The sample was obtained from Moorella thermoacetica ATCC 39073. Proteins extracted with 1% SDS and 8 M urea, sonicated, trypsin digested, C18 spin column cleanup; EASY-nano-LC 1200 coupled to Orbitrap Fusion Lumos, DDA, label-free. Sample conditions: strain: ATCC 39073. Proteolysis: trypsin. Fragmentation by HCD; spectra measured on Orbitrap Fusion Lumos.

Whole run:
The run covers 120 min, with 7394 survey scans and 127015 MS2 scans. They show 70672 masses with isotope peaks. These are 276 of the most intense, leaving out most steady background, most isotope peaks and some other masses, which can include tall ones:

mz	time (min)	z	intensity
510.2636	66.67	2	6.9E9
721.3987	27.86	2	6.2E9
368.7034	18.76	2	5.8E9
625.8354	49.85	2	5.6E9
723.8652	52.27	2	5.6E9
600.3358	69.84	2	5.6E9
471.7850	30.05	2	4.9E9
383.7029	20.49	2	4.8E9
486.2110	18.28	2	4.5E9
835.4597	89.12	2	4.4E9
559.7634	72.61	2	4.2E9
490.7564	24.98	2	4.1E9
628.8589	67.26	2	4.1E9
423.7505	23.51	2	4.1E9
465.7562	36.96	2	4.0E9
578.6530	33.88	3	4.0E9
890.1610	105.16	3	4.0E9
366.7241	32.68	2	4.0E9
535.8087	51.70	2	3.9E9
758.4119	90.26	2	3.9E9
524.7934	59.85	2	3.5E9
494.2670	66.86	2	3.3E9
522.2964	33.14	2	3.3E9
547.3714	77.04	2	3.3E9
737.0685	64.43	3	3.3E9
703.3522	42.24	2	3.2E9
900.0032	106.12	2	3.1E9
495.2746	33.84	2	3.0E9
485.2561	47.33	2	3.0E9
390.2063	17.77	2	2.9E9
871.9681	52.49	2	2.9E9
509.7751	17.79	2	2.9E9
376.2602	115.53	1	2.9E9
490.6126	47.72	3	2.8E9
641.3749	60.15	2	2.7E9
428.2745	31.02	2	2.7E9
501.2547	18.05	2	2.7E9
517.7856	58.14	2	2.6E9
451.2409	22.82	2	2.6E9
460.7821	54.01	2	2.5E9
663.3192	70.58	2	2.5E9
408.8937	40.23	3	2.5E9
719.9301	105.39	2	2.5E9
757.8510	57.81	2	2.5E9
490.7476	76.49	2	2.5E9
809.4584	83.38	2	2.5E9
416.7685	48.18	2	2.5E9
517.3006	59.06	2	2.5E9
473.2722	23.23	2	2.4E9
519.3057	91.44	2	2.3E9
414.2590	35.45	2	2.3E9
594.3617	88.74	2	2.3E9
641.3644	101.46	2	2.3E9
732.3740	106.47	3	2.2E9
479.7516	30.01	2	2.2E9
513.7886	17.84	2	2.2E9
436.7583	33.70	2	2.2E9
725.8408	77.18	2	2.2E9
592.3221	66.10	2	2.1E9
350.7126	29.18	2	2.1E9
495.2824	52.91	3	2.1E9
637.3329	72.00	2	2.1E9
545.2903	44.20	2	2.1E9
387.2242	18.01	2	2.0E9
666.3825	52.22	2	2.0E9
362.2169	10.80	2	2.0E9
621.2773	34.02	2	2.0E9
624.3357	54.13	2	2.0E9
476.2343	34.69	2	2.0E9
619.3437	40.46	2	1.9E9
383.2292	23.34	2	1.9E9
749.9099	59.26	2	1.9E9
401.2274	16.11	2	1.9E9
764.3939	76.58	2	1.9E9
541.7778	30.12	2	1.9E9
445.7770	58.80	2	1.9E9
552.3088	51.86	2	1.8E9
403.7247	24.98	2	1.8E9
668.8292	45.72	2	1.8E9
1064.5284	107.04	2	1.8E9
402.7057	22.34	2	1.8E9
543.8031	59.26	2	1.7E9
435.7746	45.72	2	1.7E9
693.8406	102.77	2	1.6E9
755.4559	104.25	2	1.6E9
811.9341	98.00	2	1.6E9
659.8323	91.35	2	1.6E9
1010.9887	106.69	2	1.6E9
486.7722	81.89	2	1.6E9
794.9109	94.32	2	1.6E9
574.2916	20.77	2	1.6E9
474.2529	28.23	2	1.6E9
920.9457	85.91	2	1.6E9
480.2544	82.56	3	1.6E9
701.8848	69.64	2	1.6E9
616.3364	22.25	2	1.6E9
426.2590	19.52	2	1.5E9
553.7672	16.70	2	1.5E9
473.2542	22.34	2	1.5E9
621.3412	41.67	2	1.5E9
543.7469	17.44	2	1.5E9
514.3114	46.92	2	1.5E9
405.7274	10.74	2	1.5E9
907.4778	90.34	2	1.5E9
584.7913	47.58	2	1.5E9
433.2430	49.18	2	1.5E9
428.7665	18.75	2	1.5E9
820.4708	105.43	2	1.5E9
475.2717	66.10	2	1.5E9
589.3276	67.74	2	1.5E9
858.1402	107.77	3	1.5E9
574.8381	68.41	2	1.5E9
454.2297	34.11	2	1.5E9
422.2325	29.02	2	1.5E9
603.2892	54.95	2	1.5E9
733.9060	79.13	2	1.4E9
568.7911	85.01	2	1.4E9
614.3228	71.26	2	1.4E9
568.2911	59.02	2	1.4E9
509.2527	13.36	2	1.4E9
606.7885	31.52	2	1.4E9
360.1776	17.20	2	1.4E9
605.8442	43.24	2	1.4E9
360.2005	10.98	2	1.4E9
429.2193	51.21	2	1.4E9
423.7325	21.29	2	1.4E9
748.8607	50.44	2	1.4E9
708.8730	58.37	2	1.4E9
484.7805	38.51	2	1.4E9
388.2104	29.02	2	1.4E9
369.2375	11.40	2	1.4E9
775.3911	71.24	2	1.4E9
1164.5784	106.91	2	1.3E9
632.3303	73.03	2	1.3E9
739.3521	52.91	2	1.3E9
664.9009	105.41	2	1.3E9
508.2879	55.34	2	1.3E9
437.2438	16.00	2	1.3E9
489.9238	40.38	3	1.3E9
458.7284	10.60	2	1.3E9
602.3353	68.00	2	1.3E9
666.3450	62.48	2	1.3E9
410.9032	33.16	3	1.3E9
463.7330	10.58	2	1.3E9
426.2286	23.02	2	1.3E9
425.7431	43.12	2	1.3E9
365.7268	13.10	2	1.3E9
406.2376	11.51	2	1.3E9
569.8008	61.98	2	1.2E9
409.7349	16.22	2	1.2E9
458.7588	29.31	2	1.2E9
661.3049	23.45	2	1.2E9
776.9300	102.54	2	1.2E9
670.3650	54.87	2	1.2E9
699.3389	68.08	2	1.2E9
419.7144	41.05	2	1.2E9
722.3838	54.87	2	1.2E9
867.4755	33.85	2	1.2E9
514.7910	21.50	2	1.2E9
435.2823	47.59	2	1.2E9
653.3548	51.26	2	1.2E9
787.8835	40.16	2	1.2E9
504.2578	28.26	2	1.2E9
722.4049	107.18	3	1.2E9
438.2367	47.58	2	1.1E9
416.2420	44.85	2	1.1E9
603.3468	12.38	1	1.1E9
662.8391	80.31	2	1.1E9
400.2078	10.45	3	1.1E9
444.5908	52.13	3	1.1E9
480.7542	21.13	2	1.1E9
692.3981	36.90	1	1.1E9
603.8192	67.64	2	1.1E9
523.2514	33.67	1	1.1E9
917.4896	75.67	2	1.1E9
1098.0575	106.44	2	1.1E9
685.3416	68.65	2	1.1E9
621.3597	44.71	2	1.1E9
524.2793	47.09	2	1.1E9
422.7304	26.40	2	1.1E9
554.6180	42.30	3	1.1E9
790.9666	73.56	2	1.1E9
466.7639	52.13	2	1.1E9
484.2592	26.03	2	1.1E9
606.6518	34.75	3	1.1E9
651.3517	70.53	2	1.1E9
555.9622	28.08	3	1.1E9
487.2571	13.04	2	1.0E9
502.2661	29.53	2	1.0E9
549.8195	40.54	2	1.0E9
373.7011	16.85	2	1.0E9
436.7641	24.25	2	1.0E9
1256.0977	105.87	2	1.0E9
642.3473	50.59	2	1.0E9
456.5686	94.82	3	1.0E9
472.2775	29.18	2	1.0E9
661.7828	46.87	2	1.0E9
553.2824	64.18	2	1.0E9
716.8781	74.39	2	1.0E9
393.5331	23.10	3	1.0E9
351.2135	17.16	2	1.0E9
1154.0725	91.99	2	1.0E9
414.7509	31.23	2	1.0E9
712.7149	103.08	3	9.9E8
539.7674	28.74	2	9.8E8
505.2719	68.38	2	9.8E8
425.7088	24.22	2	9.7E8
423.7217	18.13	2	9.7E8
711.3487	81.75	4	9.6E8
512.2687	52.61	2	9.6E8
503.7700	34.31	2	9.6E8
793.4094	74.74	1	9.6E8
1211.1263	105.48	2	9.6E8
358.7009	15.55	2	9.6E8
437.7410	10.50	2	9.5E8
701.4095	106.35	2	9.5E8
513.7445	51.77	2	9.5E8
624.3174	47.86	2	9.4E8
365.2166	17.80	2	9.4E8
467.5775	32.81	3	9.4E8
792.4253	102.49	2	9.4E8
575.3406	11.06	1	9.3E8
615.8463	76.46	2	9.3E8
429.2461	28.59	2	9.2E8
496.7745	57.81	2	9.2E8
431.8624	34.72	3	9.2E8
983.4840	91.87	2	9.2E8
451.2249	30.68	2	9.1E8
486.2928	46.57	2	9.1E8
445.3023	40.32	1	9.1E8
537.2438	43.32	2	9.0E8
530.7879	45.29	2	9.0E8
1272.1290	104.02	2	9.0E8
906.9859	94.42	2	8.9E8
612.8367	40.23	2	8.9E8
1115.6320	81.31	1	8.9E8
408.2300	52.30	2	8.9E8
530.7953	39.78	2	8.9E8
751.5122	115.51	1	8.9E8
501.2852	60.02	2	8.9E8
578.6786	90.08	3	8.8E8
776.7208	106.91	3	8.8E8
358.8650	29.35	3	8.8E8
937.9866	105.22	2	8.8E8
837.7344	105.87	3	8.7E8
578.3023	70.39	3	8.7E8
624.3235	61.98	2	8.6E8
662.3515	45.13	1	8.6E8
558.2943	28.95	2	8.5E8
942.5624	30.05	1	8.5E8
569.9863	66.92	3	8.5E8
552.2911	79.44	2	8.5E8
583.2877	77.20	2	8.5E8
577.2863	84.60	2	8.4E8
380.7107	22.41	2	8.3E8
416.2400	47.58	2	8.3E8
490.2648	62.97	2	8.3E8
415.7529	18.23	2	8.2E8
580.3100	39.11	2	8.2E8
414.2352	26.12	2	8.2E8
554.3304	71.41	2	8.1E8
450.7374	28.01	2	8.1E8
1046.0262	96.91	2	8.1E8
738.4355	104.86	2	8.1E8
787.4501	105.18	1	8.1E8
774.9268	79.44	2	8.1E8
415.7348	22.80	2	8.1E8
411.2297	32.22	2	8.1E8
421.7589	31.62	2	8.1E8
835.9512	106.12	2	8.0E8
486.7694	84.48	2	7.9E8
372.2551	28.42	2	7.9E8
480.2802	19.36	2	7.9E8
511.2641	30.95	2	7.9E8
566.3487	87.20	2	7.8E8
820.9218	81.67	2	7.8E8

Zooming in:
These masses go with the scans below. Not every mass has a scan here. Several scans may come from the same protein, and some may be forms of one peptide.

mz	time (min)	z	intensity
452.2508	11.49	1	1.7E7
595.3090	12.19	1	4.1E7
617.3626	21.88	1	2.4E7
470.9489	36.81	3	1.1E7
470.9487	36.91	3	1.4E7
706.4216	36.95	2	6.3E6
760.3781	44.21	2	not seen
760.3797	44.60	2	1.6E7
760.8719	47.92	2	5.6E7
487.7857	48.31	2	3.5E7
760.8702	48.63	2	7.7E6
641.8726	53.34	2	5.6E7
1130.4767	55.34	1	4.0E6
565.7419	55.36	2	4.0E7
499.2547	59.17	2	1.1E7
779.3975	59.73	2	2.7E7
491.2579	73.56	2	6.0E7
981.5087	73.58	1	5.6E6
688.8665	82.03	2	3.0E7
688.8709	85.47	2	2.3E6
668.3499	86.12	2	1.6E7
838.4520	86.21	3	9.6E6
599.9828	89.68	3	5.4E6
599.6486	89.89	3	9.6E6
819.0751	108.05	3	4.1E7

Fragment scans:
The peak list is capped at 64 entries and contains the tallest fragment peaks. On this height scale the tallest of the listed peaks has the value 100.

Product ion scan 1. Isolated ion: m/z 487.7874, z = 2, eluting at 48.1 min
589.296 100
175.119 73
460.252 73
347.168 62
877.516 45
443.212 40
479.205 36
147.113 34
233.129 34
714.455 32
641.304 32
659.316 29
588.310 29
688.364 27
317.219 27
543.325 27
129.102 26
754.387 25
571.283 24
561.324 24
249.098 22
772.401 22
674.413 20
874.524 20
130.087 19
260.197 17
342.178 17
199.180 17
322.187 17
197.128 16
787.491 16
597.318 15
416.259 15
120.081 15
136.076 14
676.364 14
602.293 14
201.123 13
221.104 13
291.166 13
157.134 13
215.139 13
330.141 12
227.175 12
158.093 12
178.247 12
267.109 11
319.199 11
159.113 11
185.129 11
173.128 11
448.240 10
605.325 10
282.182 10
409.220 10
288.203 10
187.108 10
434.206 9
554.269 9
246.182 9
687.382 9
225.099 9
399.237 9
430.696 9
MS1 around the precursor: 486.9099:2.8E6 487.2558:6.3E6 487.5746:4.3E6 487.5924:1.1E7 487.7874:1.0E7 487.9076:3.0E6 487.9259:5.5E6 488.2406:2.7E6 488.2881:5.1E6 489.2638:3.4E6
Interpreted peaks: y1-H2O (129.10) | y1-NH3 (130.09) | immonium Y (136.08) | y1 (147.11) | a2 (233.13) | y2 (260.20) | a3 (347.17) | b5 (602.29) | y6 (714.46) | y7 (877.52)
Call: PYNNLLLK
Estimated confidence: 75%

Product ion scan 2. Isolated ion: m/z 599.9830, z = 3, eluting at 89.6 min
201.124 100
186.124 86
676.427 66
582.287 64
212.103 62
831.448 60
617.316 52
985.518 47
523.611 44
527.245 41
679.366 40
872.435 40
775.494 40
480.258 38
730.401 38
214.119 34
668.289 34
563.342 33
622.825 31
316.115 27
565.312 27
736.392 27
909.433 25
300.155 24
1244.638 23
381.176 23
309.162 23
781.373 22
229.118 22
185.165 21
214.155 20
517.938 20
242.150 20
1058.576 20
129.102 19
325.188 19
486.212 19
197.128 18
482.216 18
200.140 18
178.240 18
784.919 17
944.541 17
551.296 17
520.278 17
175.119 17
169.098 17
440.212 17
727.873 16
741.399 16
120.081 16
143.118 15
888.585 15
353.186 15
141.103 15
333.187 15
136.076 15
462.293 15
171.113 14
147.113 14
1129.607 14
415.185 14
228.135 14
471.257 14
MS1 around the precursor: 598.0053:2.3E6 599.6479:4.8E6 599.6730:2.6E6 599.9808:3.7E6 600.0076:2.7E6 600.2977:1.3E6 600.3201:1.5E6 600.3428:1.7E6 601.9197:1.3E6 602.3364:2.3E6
Interpreted peaks: immonium F (120.08) | y1 (175.12) | a2 (201.12) | b2 (229.12) | y5-H2O^2 (300.16) | y5^2 (309.16) | int LPN (325.19) | y3 (333.19) | b4 (440.21) | y4 (480.26) | y14^3 (523.61) | y10^2 (565.31) | y5 (617.32) | y11^2 (622.83) | y12^2 (679.37) | y13-NH3^2 (727.87) | y6 (730.40) | y13^2 (736.39) | y14^2 (784.92) | y7 (831.45) | y8 (944.54) | y9 (1058.58) | y10 (1129.61) | y11 (1244.64)
Call: DLPNLDANLTLHFASR at M+1
Estimated confidence: 99%

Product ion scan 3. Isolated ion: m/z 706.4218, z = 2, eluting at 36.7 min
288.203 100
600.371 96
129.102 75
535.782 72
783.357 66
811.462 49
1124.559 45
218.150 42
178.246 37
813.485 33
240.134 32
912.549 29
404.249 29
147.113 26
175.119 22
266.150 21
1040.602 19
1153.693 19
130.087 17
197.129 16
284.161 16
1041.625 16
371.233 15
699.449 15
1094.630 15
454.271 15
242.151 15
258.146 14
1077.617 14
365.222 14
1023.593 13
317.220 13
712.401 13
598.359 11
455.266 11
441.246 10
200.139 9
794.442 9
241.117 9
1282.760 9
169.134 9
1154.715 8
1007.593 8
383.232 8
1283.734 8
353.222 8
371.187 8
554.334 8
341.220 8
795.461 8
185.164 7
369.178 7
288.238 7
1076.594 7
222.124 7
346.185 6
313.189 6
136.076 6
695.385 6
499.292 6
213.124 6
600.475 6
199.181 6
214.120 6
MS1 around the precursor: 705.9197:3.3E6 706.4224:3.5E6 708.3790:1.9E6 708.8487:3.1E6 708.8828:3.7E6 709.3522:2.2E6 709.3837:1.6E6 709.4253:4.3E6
Interpreted peaks: y1-H2O (129.10) | y1-NH3 (130.09) | y1 (147.11) | int VP-CO (169.13) | int VP (197.13) | y2-H2O (200.14) | int VN (214.12) | y2 (218.15) | b2-H2O (240.13) | b2-NH3 (241.12) | int IQ (242.15) | b2 (258.15) | int PVS-H2O (266.15) | int PVS (284.16) | int VNV (313.19) | y3 (317.22) | y7-H2O^2 (341.22) | b3-H2O (353.22) | b3 (371.23) | int VPVS (383.23) | y4 (404.25) | int QVNV (441.25) | int PVSVA (454.27) | int IQVN (455.27) | b4 (499.29) | b5 (598.36) | y6 (600.37) | b6-NH3 (695.39) | y7 (699.45) | b6 (712.40) | b7-NH3 (794.44) | y8-H2O (795.46) | b7 (811.46) | y8 (813.49) | y9 (912.55) | b9 (1007.59) | y10-NH3 (1023.59) | y10 (1040.60) | b10-H2O (1076.59) | b10 (1094.63) | y11 (1153.69) | y12 (1282.76)
Call: KEIQVNVPVSVAK at M+1
Estimated confidence: 99%

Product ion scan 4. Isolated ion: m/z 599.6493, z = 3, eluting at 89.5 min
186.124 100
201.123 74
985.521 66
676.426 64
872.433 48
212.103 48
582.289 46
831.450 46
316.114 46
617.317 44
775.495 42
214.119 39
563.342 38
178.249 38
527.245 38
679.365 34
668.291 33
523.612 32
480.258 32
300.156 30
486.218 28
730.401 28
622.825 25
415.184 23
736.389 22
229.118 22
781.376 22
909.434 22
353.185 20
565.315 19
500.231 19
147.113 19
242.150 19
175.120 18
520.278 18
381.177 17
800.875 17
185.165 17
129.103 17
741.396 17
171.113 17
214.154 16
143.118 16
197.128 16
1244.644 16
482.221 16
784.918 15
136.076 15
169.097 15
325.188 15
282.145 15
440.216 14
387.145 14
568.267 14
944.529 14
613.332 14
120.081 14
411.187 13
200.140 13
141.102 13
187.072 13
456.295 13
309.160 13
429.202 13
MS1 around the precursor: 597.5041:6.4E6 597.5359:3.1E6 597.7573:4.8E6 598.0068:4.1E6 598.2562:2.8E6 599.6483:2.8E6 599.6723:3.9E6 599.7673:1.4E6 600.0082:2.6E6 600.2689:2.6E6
Interpreted peaks: immonium F (120.08) | y1 (175.12) | a2 (201.12) | b2 (229.12) | y5-H2O^2 (300.16) | y5^2 (309.16) | int LPN (325.19) | b4 (440.22) | y4 (480.26) | y14^3 (523.61) | y10^2 (565.32) | y5 (617.32) | y11^2 (622.83) | y12^2 (679.37) | y6 (730.40) | y13^2 (736.39) | y14^2 (784.92) | y7 (831.45) | y8 (944.53) | y11 (1244.64)
Call: DLPNLDANLTLHFASR
Estimated confidence: 99%

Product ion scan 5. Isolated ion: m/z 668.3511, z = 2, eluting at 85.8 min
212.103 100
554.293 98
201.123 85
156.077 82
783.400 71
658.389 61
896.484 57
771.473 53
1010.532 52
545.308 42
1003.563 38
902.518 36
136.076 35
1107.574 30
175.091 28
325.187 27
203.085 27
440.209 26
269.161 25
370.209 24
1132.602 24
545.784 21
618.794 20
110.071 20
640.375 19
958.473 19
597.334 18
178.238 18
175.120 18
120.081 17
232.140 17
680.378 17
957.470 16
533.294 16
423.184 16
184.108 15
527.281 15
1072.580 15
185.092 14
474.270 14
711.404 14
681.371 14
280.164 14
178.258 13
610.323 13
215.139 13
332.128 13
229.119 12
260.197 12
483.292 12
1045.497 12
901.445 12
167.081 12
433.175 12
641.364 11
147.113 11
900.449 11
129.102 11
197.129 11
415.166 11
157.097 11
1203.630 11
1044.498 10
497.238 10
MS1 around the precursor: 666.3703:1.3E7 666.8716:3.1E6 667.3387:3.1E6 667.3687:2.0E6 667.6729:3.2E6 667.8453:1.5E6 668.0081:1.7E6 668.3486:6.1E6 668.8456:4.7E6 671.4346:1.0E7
Relative to scan 4, the neutral mass is about 461.24 Da lighter. The peaks in common include scan 4's b2. Shifted by that mass: that scan's y5 to 156.08 (y1 here), y6 to 269.16 (y2 here), y7 to 370.21 (y3 here), y8 to 483.29 (y4 here), y11 to 783.40 (y7 here).
Interpreted peaks: immonium H (110.07) | y1 (156.08) | int PN-CO (184.11) | int LT-H2O (197.13) | a2 (201.12) | int PN (212.10) | int LT (215.14) | b2 (229.12) | y2 (269.16) | int LPN (325.19) | y3 (370.21) | b4-NH3 (423.18) | y4 (483.29) | y10-NH3^2 (545.78) | y10^2 (554.29) | y5 (597.33) | y7 (783.40) | y8 (896.48) | y9 (1010.53) | y10 (1107.57) | y11-NH3 (1203.63)
Call: DLPNLDANLTLH
Estimated confidence: 99%

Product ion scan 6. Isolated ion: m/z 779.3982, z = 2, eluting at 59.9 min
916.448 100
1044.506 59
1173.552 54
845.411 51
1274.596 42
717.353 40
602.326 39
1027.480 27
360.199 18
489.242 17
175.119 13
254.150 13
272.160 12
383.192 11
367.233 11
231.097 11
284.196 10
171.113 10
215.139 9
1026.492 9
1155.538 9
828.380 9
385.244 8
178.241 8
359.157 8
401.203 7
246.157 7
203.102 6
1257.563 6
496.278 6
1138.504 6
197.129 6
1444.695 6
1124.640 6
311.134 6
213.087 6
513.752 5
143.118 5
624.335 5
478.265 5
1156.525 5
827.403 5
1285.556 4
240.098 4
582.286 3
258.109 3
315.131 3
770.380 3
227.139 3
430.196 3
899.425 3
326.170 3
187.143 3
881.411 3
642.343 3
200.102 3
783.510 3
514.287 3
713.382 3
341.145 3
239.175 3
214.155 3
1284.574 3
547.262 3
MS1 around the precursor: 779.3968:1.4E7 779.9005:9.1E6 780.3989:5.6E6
Interpreted peaks: a2 (143.12) | b2 (171.11) | y1 (175.12) | int LT-CO (187.14) | int LT-H2O (197.13) | int QA (200.10) | int TE-CO (203.10) | int TE-H2O (213.09) | int LT (215.14) | int TE (231.10) | int EQ-H2O (240.10) | y2 (246.16) | int GLT-H2O (254.15) | int EQ (258.11) | int GLT (272.16) | b3 (284.20) | int AQD (315.13) | int TEQ-H2O (341.15) | int TEQ (359.16) | y3 (360.20) | b4-H2O (367.23) | b4 (385.24) | int GLTE (401.20) | int TEQA (430.20) | y4 (489.24) | b5-H2O (496.28) | y9-H2O^2 (513.75) | b5 (514.29) | y5 (602.33) | b6-H2O (624.34) | b6 (642.34) | b7 (713.38) | y6 (717.35) | y7-H2O (827.40) | y7-NH3 (828.38) | y7 (845.41) | y8-NH3 (899.43) | y8 (916.45) | y9-H2O (1026.49) | y9-NH3 (1027.48) | y9 (1044.51) | y10-H2O (1155.54) | y10-NH3 (1156.53) | y10 (1173.55) | y11-NH3 (1257.56) | y11 (1274.60) | y13 (1444.70)
Call: LGLTEQAQDLENAR
Estimated confidence: 99%

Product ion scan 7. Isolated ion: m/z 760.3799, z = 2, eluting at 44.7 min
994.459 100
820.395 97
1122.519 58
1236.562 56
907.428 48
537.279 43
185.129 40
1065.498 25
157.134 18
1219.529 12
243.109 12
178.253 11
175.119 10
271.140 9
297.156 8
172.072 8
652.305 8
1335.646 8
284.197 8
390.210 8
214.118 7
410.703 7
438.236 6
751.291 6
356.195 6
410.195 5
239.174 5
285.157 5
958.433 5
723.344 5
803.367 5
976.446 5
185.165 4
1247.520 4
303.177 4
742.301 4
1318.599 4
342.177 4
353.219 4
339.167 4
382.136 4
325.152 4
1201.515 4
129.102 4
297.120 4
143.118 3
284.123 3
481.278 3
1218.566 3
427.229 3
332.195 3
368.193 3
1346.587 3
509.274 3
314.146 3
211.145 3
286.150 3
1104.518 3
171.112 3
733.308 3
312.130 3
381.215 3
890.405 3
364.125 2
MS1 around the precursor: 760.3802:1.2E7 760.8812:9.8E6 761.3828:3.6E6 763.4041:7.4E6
Interpreted peaks: int AV-CO (143.12) | a2 (157.13) | int AV (171.11) | int NG (172.07) | y1 (175.12) | b2 (185.13) | int VN (214.12) | int NGA (243.11) | int VNG (271.14) | int PAD (284.12) | b3 (284.20) | int AVN (285.16) | y2-NH3 (286.15) | y2 (303.18) | int AVNG (342.18) | b4-NH3 (381.22) | y3 (390.21) | y7^2 (410.70) | b5-NH3 (438.24) | b6-NH3 (509.27) | y4 (537.28) | y5 (652.31) | y6 (723.34) | y7-NH3 (803.37) | y7 (820.40) | y8-NH3 (890.41) | y8 (907.43) | y9-H2O (976.45) | y9 (994.46) | y10 (1065.50) | y11-H2O (1104.52) | y11 (1122.52) | y12-NH3 (1219.53) | y12 (1236.56) | y13-NH3 (1318.60)
Call: LAVNGASSPADFSQR
Estimated confidence: 99%

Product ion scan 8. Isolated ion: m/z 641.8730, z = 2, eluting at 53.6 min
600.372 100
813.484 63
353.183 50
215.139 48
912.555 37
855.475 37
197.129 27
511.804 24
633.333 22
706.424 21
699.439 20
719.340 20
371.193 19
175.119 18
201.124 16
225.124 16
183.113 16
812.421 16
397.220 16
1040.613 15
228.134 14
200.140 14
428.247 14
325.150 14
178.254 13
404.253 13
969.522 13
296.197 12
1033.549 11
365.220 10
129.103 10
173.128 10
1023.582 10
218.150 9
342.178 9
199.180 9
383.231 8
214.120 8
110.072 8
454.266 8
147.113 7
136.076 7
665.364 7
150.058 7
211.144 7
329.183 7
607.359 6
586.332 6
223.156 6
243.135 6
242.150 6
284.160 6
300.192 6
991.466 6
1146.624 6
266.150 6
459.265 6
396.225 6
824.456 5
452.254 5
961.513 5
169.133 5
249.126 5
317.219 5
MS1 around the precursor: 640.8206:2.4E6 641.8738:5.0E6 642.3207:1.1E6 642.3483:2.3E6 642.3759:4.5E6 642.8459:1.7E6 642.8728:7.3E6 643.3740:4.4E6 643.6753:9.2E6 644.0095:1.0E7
Interpreted peaks: y1-H2O (129.10) | y1 (147.11) | int VP-CO (169.13) | int VP (197.13) | y2-H2O (200.14) | y2-NH3 (201.12) | int VN (214.12) | a2 (215.14) | y2 (218.15) | b2-H2O (225.12) | int QV (228.13) | int IQ (242.15) | b2 (243.14) | int PVS-H2O (266.15) | int PVS (284.16) | int VPV (296.20) | y3-NH3 (300.19) | y3 (317.22) | int QVN (342.18) | b3-H2O (353.18) | b3 (371.19) | int VPVS (383.23) | y4 (404.25) | b4-H2O (452.25) | int PVSVA (454.27) | y10-H2O^2 (511.80) | y6 (600.37) | b6-H2O (665.36) | y7 (699.44) | y8 (813.48) | y9 (912.56) | y10-NH3 (1023.58) | y10 (1040.61)
Call: EIQVNVPVSVAK
Estimated confidence: 99%

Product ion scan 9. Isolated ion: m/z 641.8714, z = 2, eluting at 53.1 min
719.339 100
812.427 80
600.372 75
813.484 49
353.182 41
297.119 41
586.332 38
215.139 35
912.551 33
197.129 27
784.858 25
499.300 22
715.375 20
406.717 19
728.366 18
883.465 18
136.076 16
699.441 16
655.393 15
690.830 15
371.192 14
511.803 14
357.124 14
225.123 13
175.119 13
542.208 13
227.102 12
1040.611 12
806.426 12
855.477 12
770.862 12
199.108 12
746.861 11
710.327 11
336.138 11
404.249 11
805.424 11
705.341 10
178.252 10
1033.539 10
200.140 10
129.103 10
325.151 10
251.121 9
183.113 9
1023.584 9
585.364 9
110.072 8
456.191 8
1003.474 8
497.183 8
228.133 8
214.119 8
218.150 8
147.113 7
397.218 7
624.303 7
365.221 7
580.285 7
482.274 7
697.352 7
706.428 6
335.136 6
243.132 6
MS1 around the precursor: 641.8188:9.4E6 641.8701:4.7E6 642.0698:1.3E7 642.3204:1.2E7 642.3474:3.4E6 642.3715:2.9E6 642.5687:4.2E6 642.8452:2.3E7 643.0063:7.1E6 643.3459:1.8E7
The same precursor as scan 8. The peaks in common include scan 8's y1, y2, y4, y6, y7, y8, y9 and y10.
Interpreted peaks: y1-H2O (129.10) | y1 (147.11) | y2-H2O (200.14) | a2 (215.14) | y2 (218.15) | b2-H2O (225.12) | b2 (243.13) | b3-H2O (353.18) | b3 (371.19) | y4 (404.25) | y10-H2O^2 (511.80) | y6 (600.37) | y7 (699.44) | y8 (813.48) | y9 (912.55) | y10-NH3 (1023.58) | y10 (1040.61)
Call: EIQVNVPVSVAK
Estimated confidence: 99%
Probably mixed in: MFGVHRPPEGTGNGMIAPESPGGIR [z=4] - y1 (175.12) | b3 (336.14) | y5 (499.30) | y6 (586.33) | y7 (715.38) | b6 (728.37) | y8 (812.43) | y9 (883.47)

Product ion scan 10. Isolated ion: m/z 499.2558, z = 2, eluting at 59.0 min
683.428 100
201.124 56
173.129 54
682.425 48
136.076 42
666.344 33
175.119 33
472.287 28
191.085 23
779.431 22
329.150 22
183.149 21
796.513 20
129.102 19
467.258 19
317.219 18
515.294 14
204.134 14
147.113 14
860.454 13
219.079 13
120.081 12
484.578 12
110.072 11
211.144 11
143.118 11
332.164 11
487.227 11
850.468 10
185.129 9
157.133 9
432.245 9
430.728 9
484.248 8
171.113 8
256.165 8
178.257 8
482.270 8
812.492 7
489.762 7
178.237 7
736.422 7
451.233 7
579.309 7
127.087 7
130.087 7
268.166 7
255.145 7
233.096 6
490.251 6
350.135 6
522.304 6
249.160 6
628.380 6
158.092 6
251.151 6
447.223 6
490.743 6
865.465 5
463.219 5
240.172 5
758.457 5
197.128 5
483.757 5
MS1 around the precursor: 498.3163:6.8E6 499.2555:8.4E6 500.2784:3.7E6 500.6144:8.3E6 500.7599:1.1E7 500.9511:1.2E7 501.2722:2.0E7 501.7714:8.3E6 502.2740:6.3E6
Interpreted peaks: immonium F (120.08) | y1-H2O (129.10) | y1-NH3 (130.09) | y1 (147.11) | a2 (191.09) | y2 (204.13) | b2 (219.08) | b3-CH4SO (268.17) | y3 (317.22) | b3 (332.16) | int SFD (350.14) | y4 (432.25) | int LSFD (463.22) | precursor-CH4SO^2 (467.26) | precursor-H2O^2 (490.25) | precursor-NH3^2 (490.74) | y5 (579.31) | y6 (666.34) | y7 (779.43) | y8 (850.47)
Call: M(ox)ALSFDLGK
Estimated confidence: 99%

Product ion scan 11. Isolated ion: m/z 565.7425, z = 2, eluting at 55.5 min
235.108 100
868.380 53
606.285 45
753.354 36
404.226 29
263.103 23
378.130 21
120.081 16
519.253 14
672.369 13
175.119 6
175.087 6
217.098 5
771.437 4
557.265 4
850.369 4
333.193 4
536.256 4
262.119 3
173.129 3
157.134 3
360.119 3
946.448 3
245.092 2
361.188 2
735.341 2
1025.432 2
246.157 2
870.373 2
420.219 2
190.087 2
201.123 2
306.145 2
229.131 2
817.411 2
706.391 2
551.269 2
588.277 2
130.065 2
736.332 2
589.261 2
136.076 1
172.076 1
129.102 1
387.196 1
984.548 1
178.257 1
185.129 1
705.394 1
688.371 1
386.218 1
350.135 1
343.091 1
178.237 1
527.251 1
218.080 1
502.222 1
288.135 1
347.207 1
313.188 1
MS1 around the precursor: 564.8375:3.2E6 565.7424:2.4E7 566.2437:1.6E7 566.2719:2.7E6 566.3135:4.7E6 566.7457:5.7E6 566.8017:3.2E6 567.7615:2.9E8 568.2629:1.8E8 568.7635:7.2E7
Interpreted peaks: immonium F (120.08) | y1 (175.12) | y2-NH3 (229.13) | a2 (235.11) | b2-H2O (245.09) | y2 (246.16) | b2 (263.10) | y3 (347.21) | a3 (350.14) | b3-H2O (360.12) | b3 (378.13) | y4-H2O (386.22) | y4-NH3 (387.20) | y4 (404.23) | y5-NH3 (502.22) | y5 (519.25) | y6-H2O (588.28) | y6-NH3 (589.26) | y6 (606.29) | y7-H2O (735.34) | y7-NH3 (736.33) | y7 (753.35) | y8-H2O (850.37) | y8 (868.38)
Call: DFDFSDGTAR
Estimated confidence: 99%

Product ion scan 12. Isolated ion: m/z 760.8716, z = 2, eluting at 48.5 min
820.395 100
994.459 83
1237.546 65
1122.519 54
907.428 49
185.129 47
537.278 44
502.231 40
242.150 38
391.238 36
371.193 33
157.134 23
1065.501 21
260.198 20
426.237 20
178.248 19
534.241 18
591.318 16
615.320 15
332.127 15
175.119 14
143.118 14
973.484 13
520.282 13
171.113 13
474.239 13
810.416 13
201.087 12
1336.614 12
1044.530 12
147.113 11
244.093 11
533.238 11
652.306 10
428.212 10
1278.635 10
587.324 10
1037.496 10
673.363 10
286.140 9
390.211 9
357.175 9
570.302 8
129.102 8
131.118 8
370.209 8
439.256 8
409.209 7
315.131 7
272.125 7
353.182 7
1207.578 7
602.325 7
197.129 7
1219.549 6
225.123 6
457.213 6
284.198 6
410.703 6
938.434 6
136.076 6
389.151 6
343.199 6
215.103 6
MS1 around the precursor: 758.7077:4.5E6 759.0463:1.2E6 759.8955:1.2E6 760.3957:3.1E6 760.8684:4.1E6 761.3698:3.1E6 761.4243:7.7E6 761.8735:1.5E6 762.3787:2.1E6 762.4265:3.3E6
Compared with scan 7, this peptide measures about 0.98 Da heavier. Shared peaks include scan 7's y4, y5, y7, y7^2, y8, y9, y10 and y11. Moved by the same mass: that scan's y12 to 1237.55.
Interpreted peaks: int AV-CO (143.12) | a2 (157.13) | int AV (171.11) | y1 (175.12) | b2 (185.13) | int VN(deam) (215.10) | int N(deam)GA (244.09) | int VN(deam)G (272.13) | b3 (284.20) | int AVN(deam) (286.14) | y3 (390.21) | y7^2 (410.70) | y4 (537.28) | y5 (652.31) | y7 (820.40) | y8 (907.43) | y9 (994.46) | y10 (1065.50) | y11 (1122.52) | y12 (1237.55) | y13 (1336.61)
Call: LAVN(deam)GASSPADFSQR
Estimated confidence: 99%

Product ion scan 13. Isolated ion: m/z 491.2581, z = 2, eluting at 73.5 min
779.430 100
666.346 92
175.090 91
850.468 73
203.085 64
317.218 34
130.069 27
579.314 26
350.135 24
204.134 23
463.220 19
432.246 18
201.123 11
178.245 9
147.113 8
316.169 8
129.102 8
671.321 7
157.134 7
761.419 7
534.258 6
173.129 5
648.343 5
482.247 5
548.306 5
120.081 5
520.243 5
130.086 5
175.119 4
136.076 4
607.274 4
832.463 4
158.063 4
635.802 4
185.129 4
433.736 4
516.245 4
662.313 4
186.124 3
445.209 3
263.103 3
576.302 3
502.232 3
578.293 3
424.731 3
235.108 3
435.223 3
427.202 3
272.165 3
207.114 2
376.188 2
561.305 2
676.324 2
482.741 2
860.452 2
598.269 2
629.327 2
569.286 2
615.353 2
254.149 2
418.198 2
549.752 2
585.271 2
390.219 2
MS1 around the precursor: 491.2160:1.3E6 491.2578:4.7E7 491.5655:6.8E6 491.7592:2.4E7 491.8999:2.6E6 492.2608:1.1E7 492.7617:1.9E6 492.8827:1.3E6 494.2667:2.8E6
Relative to scan 10, this peptide measures about 16.00 Da lighter. The peaks in common include that scan's y1, y2, y3, y4, y5, y6, y7 and y8. Shifted by that mass: that scan's b2 to 203.09, b3 to 316.17.
Interpreted peaks: immonium F (120.08) | y1-H2O (129.10) | y1-NH3 (130.09) | y1 (147.11) | int AL-CO (157.13) | int LS-CO (173.13) | a2 (175.09) | int AL (185.13) | y2-H2O (186.12) | int LS (201.12) | b2 (203.09) | y2 (204.13) | int SF-CO (207.11) | int SF (235.11) | int FD (263.10) | b3 (316.17) | y3 (317.22) | int SFD (350.14) | int FDL (376.19) | y7^2 (390.22) | y4 (432.25) | int LSFD (463.22) | precursor-H2O^2 (482.25) | precursor-NH3^2 (482.74) | y5-H2O (561.31) | y5 (579.31) | y6 (666.35) | y7-H2O (761.42) | y7 (779.43) | y8-H2O (832.46) | y8 (850.47)
Call: MALSFDLGK
Estimated confidence: 99%

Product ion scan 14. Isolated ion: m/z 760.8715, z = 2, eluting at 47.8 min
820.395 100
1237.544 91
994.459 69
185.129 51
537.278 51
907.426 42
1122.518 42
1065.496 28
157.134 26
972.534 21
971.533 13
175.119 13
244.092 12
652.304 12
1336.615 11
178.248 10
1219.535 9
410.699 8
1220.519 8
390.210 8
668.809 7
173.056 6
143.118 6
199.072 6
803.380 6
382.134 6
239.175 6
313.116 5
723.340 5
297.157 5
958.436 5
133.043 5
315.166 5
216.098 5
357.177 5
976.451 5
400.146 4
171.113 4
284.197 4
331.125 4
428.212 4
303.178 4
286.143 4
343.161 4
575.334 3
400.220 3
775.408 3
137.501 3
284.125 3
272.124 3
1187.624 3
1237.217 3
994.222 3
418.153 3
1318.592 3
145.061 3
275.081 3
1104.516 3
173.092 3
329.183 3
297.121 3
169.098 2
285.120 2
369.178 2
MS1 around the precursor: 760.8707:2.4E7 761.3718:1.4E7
Same precursor as scan 12. The peaks in common include scan 12's y7, y7^2, y8, y9, y10, y11, y12 and y13.
Interpreted peaks: int AV-CO (143.12) | int N(deam)G-CO (145.06) | a2 (157.13) | int PA (169.10) | int AV (171.11) | int N(deam)G (173.06) | y1 (175.12) | b2 (185.13) | int SQ (216.10) | int N(deam)GA (244.09) | int VN(deam)G (272.12) | int PAD (284.13) | b3 (284.20) | y2 (303.18) | int N(deam)GAS (331.13) | int AVN(deam)G (343.16) | y3 (390.21) | y7^2 (410.70) | y4 (537.28) | y5 (652.30) | y13^2 (668.81) | y6 (723.34) | y7 (820.40) | y8 (907.43) | y9-H2O (976.45) | y9 (994.46) | y10 (1065.50) | y11-H2O (1104.52) | y11 (1122.52) | y12-H2O (1219.54) | y12-NH3 (1220.52) | y12 (1237.54) | y13-H2O (1318.59) | y13 (1336.62)
Call: LAVN(deam)GASSPADFSQR
Estimated confidence: 99%

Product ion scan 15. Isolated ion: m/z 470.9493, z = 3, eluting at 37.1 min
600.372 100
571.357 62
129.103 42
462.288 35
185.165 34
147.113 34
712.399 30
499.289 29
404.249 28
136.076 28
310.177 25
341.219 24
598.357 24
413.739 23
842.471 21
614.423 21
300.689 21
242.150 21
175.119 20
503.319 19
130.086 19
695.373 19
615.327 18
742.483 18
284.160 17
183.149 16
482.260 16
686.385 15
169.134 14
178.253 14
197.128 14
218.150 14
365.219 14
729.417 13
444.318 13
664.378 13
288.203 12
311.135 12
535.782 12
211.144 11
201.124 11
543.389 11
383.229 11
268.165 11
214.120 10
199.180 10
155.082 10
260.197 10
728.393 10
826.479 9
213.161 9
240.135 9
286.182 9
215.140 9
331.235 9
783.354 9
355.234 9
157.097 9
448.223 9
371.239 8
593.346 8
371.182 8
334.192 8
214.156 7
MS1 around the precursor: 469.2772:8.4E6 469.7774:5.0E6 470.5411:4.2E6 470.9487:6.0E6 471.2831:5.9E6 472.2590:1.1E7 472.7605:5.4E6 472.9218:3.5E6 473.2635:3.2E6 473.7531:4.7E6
Against scan 8, the neutral mass is about 128.09 Da heavier. Recurring here: scan 8's y1, y2, y4 and y6. Shifted by that mass: that scan's b3 to 499.29 (b4 here).
Interpreted peaks: y1-H2O (129.10) | y1-NH3 (130.09) | y1 (147.11) | y2-NH3 (201.12) | y2 (218.15) | b2-H2O (240.14) | int PVS (284.16) | y6^2 (300.69) | y7-H2O^2 (341.22) | int VPVS (383.23) | y4 (404.25) | b4-NH3 (482.26) | b4 (499.29) | y5 (503.32) | b5 (598.36) | y6 (600.37) | b6-NH3 (695.37) | b6 (712.40)
Call: KEIQVNVPVSVAK
Estimated confidence: 99%

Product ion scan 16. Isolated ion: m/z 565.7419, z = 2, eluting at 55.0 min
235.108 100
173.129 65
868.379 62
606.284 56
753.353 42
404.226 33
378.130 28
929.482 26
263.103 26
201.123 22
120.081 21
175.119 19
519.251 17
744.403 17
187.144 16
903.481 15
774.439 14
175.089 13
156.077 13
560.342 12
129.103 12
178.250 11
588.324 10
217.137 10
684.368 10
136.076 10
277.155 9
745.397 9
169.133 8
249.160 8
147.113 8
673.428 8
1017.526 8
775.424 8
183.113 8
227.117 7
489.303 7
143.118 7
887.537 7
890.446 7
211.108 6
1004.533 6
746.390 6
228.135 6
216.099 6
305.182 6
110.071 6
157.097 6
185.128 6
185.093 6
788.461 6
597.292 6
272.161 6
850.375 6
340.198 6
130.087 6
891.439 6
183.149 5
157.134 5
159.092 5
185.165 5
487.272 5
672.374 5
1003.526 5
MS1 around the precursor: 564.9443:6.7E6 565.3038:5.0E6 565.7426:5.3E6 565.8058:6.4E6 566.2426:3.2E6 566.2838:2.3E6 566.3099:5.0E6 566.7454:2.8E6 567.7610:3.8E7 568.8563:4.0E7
The same precursor as scan 11. The peaks in common include that scan's b2, b3, y1, y4, y5, y6, y7 and y8.
Interpreted peaks: immonium F (120.08) | y1 (175.12) | a2 (235.11) | b2 (263.10) | b3 (378.13) | y4 (404.23) | y5 (519.25) | y6 (606.28) | y7 (753.35) | y8-H2O (850.38) | y8 (868.38)
Call: DFDFSDGTAR
Estimated confidence: 99%

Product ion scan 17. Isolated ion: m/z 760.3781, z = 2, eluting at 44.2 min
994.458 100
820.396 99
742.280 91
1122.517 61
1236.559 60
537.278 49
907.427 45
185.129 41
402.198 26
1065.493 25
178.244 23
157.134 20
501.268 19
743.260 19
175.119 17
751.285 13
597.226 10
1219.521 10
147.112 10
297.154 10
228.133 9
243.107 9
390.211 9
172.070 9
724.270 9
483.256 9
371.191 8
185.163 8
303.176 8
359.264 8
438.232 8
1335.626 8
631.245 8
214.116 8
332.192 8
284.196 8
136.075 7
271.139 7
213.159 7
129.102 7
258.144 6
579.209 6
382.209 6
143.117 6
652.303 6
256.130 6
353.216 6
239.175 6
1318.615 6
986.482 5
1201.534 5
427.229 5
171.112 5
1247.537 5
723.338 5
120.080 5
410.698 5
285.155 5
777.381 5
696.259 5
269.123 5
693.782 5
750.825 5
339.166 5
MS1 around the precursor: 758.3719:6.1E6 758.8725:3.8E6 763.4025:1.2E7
Same precursor as scan 7 and at about the same time. Recurring here: scan 7's y6, y7, y7^2, y8, y9, y10, y11 and y12.
Interpreted peaks: immonium F (120.08) | int AV-CO (143.12) | a2 (157.13) | int AV (171.11) | int NG (172.07) | y1 (175.12) | b2 (185.13) | int VN (214.12) | int NGA (243.11) | int SPA (256.13) | int VNG (271.14) | b3 (284.20) | int AVN (285.16) | y2 (303.18) | y3 (390.21) | y7^2 (410.70) | b5-NH3 (438.23) | y4 (537.28) | y5 (652.30) | y6 (723.34) | y7 (820.40) | y8 (907.43) | y9 (994.46) | y10 (1065.49) | y11 (1122.52) | y12-NH3 (1219.52) | y12 (1236.56) | y13-NH3 (1318.62) | y13 (1335.63)
Call: LAVNGASSPADFSQR
Estimated confidence: 99%

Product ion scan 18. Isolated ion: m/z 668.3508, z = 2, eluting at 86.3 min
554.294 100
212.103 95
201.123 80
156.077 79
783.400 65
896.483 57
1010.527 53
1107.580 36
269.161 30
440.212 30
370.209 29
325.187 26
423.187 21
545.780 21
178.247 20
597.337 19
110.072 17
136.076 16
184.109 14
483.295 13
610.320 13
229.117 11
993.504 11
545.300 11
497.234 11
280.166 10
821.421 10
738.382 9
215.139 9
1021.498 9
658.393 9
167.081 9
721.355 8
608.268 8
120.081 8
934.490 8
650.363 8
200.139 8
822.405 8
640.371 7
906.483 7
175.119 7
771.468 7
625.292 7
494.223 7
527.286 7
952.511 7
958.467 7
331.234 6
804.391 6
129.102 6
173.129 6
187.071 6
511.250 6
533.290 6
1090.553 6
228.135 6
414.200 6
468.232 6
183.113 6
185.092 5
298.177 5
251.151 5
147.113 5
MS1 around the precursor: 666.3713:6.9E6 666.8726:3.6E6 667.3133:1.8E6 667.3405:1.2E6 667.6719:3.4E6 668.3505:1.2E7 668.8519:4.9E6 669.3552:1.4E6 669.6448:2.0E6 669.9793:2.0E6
The same precursor as scan 5 and at about the same time. The peaks in common include scan 5's y3, y4, y5, y7, y8, y9, y10 and y10^2.
Interpreted peaks: immonium H (110.07) | y1 (156.08) | int PN-CO (184.11) | int DA (187.07) | int NL-CO (200.14) | a2 (201.12) | int PN (212.10) | int LT (215.14) | int NL (228.14) | b2 (229.12) | y2-H2O (251.15) | y2 (269.16) | a3 (298.18) | int LPN (325.19) | y3 (370.21) | int NLDA (414.20) | b4-NH3 (423.19) | b4 (440.21) | y4 (483.30) | int PNLDA (511.25) | y10-NH3^2 (545.78) | y10^2 (554.29) | y5 (597.34) | int PNLDAN (625.29) | y6-H2O (650.36) | b7-H2O (721.36) | y7 (783.40) | y8 (896.48) | y9-NH3 (993.50) | y9 (1010.53) | y10-NH3 (1090.55) | y10 (1107.58)
Call: DLPNLDANLTLH
Estimated confidence: 99%

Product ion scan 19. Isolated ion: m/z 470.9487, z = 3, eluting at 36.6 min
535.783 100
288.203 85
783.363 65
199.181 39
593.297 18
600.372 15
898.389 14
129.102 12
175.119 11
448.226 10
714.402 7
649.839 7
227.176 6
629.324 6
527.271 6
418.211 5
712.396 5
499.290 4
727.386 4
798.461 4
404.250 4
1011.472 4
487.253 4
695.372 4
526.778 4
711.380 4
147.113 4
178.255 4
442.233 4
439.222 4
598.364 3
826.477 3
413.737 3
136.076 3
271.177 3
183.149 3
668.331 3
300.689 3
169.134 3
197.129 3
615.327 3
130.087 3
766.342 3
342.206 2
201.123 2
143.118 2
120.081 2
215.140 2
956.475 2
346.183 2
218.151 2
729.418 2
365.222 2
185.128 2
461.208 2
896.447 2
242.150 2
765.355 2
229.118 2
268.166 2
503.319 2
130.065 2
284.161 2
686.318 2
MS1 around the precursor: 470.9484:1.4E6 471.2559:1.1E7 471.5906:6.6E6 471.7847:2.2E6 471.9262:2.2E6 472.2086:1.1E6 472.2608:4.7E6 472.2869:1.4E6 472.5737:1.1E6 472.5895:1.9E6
Same precursor as scan 15 and at about the same time. Shared peaks include scan 15's b5, b6, y1, y2, y4, y5, y6 and y6^2.
Interpreted peaks: y1-H2O (129.10) | y1-NH3 (130.09) | y1 (147.11) | y2-NH3 (201.12) | y2 (218.15) | y6^2 (300.69) | y4 (404.25) | b4 (499.29) | y5 (503.32) | b5 (598.36) | y6 (600.37) | b6-NH3 (695.37) | b6 (712.40)
Call: KEIQVNVPVSVAK
Estimated confidence: 90%

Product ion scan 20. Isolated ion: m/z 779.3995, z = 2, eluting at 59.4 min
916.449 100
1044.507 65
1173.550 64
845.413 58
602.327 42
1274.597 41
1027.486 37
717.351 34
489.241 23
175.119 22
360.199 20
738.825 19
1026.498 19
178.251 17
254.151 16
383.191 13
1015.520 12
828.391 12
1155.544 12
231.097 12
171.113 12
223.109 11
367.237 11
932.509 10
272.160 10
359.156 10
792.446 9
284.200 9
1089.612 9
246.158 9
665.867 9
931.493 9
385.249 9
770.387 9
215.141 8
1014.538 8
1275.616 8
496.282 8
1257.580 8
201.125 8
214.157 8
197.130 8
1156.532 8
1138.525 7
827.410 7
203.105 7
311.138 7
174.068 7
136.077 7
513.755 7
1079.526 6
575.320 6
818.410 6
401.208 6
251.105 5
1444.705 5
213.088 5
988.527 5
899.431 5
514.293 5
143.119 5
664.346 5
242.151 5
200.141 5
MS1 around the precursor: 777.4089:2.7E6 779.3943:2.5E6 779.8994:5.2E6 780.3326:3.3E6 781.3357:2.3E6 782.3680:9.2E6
The same precursor as scan 6 and at about the same time. Shared peaks include scan 6's y5, y6, y7, y8, y9, y10, y11 and y13.
Interpreted peaks: a2 (143.12) | b2 (171.11) | y1 (175.12) | int LT-H2O (197.13) | int TE-CO (203.11) | int TE-H2O (213.09) | int LT (215.14) | int TE (231.10) | y2 (246.16) | int GLT-H2O (254.15) | int GLT (272.16) | b3 (284.20) | int TEQ (359.16) | y3 (360.20) | b4-H2O (367.24) | b4 (385.25) | y4 (489.24) | b5-H2O (496.28) | y9-H2O^2 (513.76) | b5 (514.29) | y5 (602.33) | y6 (717.35) | precursor-H2O^2 (770.39) | y7-H2O (827.41) | y7-NH3 (828.39) | y7 (845.41) | y8-NH3 (899.43) | y8 (916.45) | y9-H2O (1026.50) | y9-NH3 (1027.49) | y9 (1044.51) | y10-H2O (1155.54) | y10-NH3 (1156.53) | y10 (1173.55) | y11-NH3 (1257.58) | y11 (1274.60) | y13 (1444.71)
Call: LGLTEQAQDLENAR
Estimated confidence: 99%

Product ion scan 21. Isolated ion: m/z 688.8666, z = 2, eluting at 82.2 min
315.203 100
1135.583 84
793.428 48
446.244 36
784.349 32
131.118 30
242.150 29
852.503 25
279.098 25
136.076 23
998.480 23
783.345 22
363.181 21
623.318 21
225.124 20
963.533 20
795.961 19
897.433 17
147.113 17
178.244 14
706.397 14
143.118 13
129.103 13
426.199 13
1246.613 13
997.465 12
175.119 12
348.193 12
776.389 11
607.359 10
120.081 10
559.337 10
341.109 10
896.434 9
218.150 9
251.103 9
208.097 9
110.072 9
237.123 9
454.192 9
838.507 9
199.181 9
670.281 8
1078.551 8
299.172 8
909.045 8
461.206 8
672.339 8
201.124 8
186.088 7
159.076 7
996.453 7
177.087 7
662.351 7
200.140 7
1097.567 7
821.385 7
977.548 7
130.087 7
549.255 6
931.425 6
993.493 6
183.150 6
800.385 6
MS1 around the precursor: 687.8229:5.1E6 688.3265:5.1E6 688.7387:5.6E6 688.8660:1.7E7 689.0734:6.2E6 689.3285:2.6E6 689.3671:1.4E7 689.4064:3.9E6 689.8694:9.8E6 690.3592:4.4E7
Interpreted peaks: immonium F (120.08) | y1-H2O (129.10) | y1-NH3 (130.09) | y1 (147.11) | int QG (186.09) | y2-H2O (200.14) | y2-NH3 (201.12) | y2 (218.15) | b2-NH3 (225.12) | b2 (242.15) | b3 (299.17) | y3 (315.20) | int ISF (348.19) | y4 (446.24) | b5-NH3 (454.19) | y12-H2O^2 (623.32) | y6 (706.40) | y7 (793.43) | y9 (963.53) | y11 (1135.58) | y12-NH3 (1246.61)
Call: IQGDGISFLMPAK
Estimated confidence: 99%

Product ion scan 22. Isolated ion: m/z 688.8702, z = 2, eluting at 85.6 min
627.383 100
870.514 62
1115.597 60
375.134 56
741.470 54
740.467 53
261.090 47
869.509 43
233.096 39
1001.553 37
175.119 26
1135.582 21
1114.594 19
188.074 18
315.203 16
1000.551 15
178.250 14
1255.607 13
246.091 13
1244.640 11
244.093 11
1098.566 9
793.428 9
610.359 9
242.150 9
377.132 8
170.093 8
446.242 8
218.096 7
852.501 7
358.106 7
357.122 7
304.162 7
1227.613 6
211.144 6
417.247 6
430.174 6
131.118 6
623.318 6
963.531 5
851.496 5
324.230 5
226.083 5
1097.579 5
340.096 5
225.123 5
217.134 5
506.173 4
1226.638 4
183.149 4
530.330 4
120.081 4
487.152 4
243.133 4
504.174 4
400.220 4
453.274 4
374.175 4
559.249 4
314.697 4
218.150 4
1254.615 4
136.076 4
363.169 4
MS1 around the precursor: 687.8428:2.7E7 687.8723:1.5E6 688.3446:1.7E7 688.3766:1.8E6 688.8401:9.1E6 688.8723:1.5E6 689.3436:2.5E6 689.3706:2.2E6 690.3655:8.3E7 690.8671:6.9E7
Same precursor as scan 21, but 3 min later. Recurring here: that scan's b2, y2, y3, y4, y7, y9 and y11.
Interpreted peaks: immonium F (120.08) | y2 (218.15) | b2-NH3 (225.12) | b2 (242.15) | y3 (315.20) | y4 (446.24) | y12-H2O^2 (623.32) | y7 (793.43) | y9 (963.53) | y11 (1135.58)
Call: IQGDGISFLMPAK
Estimated confidence: 90%
Probably mixed in: MENMELPLLER [z=2] - y1 (175.12) | b2 (261.09) | y2 (304.16) | b3 (375.13) | y3 (417.25) | b4 (506.17) | y4 (530.33) | y5 (627.38) | y6 (740.47) | y7 (869.51) | y8 (1000.55) | y9 (1114.59)

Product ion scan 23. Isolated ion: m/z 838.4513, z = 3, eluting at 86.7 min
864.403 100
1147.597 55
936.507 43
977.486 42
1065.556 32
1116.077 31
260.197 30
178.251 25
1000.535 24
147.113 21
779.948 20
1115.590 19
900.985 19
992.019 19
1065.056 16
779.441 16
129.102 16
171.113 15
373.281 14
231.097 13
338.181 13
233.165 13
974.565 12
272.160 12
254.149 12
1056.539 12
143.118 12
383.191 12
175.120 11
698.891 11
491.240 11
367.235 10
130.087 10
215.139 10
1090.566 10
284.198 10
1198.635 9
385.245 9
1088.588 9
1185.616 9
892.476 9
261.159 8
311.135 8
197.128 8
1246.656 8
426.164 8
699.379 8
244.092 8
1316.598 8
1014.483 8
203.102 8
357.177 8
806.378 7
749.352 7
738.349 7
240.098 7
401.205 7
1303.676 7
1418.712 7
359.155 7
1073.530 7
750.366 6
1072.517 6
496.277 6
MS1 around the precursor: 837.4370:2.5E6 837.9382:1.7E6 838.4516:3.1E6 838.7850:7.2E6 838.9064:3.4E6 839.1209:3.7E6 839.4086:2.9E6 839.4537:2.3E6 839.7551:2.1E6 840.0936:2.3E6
Compared with scan 20, this peptide measures about 955.55 Da heavier. Shared peaks include scan 20's b2, b3 and b4.
Interpreted peaks: y1-H2O (129.10) | y1-NH3 (130.09) | a2 (143.12) | y1 (147.11) | b2 (171.11) | int GLT-H2O (254.15) | y2 (260.20) | int GLT (272.16) | b3 (284.20) | int QDL (357.18) | int TEQ (359.16) | b4-H2O (367.24) | y3 (373.28) | b4 (385.25) | int GLTE (401.21) | b5-H2O (496.28) | y13^2 (779.44) | y13^2 iso1 (779.95) | y15-NH3^2 (892.48) | y15^2 (900.99) | y16^2 (936.51) | y8 (974.57) | y17-NH3^2 (992.02) | y17^2 (1000.54) | y18-NH3^2 (1056.54) | y18^2 (1065.06) | y18^2 iso1 (1065.56) | y19^2 (1115.59)
Call: LGLTEQAQDLENARPYNNLLLK
Estimated confidence: 99%
Probably mixed in: SGNDGVGLLPFEGQMR [z=2] - y1 (175.12) | y4 (491.24) | y7 (864.40) | y8 (977.49) | y9 (1090.57) | y10 (1147.60) | y11 (1246.66) | y12 (1303.68) | y13 (1418.71)

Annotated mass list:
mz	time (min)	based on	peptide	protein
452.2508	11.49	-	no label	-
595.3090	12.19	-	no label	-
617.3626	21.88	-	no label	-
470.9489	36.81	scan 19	KEIQVNVPVSVAK	SLH domain-containing protein (Q2RG12)
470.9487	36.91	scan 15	KEIQVNVPVSVAK	SLH domain-containing protein (Q2RG12)
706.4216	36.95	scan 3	KEIQVNVPVSVAK at M+1	SLH domain-containing protein (Q2RG12)
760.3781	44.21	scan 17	LAVNGASSPADFSQR	SLH domain-containing protein (Q2RG12)
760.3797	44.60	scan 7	LAVNGASSPADFSQR	SLH domain-containing protein (Q2RG12)
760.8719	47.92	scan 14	LAVN(deam)GASSPADFSQR	SLH domain-containing protein (Q2RG12)
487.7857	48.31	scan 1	PYNNLLLK (uncertain)	SLH domain-containing protein (Q2RG12), if the peptide is right
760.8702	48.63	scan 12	LAVN(deam)GASSPADFSQR	SLH domain-containing protein (Q2RG12)
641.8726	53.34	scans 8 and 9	EIQVNVPVSVAK	SLH domain-containing protein (Q2RG12)
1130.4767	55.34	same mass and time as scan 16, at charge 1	DFDFSDGTAR	SLH domain-containing protein (Q2RG12)
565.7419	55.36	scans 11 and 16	DFDFSDGTAR	SLH domain-containing protein (Q2RG12)
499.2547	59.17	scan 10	M(ox)ALSFDLGK	SLH domain-containing protein (Q2RG12)
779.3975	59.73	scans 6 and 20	LGLTEQAQDLENAR	SLH domain-containing protein (Q2RG12)
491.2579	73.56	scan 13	MALSFDLGK	SLH domain-containing protein (Q2RG12)
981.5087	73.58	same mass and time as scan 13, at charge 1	MALSFDLGK	SLH domain-containing protein (Q2RG12)
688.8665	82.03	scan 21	IQGDGISFLMPAK	SLH domain-containing protein (Q2RG12)
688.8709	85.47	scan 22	IQGDGISFLMPAK	SLH domain-containing protein (Q2RG12)
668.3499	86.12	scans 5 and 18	DLPNLDANLTLH	SLH domain-containing protein (Q2RG12)
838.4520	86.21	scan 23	LGLTEQAQDLENARPYNNLLLK	SLH domain-containing protein (Q2RG12)
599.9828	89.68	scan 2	DLPNLDANLTLHFASR at M+1	SLH domain-containing protein (Q2RG12)
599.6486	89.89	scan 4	DLPNLDANLTLHFASR	SLH domain-containing protein (Q2RG12)
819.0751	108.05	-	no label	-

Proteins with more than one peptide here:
- Scans 2, 3, 4, 5, 6, 7, 8, 9, 10, 11, 12, 13, 14, 15, 16, 17, 18, 19, 20, 21, 22 and 23: 10 peptides of SLH domain-containing protein (Moth_2341, Q2RG12). These scans cover residues 184-205, 213-225, 236-258, 270-285, 294-308 and 311-319 of its 554 residues. Scan 1 may belong here too.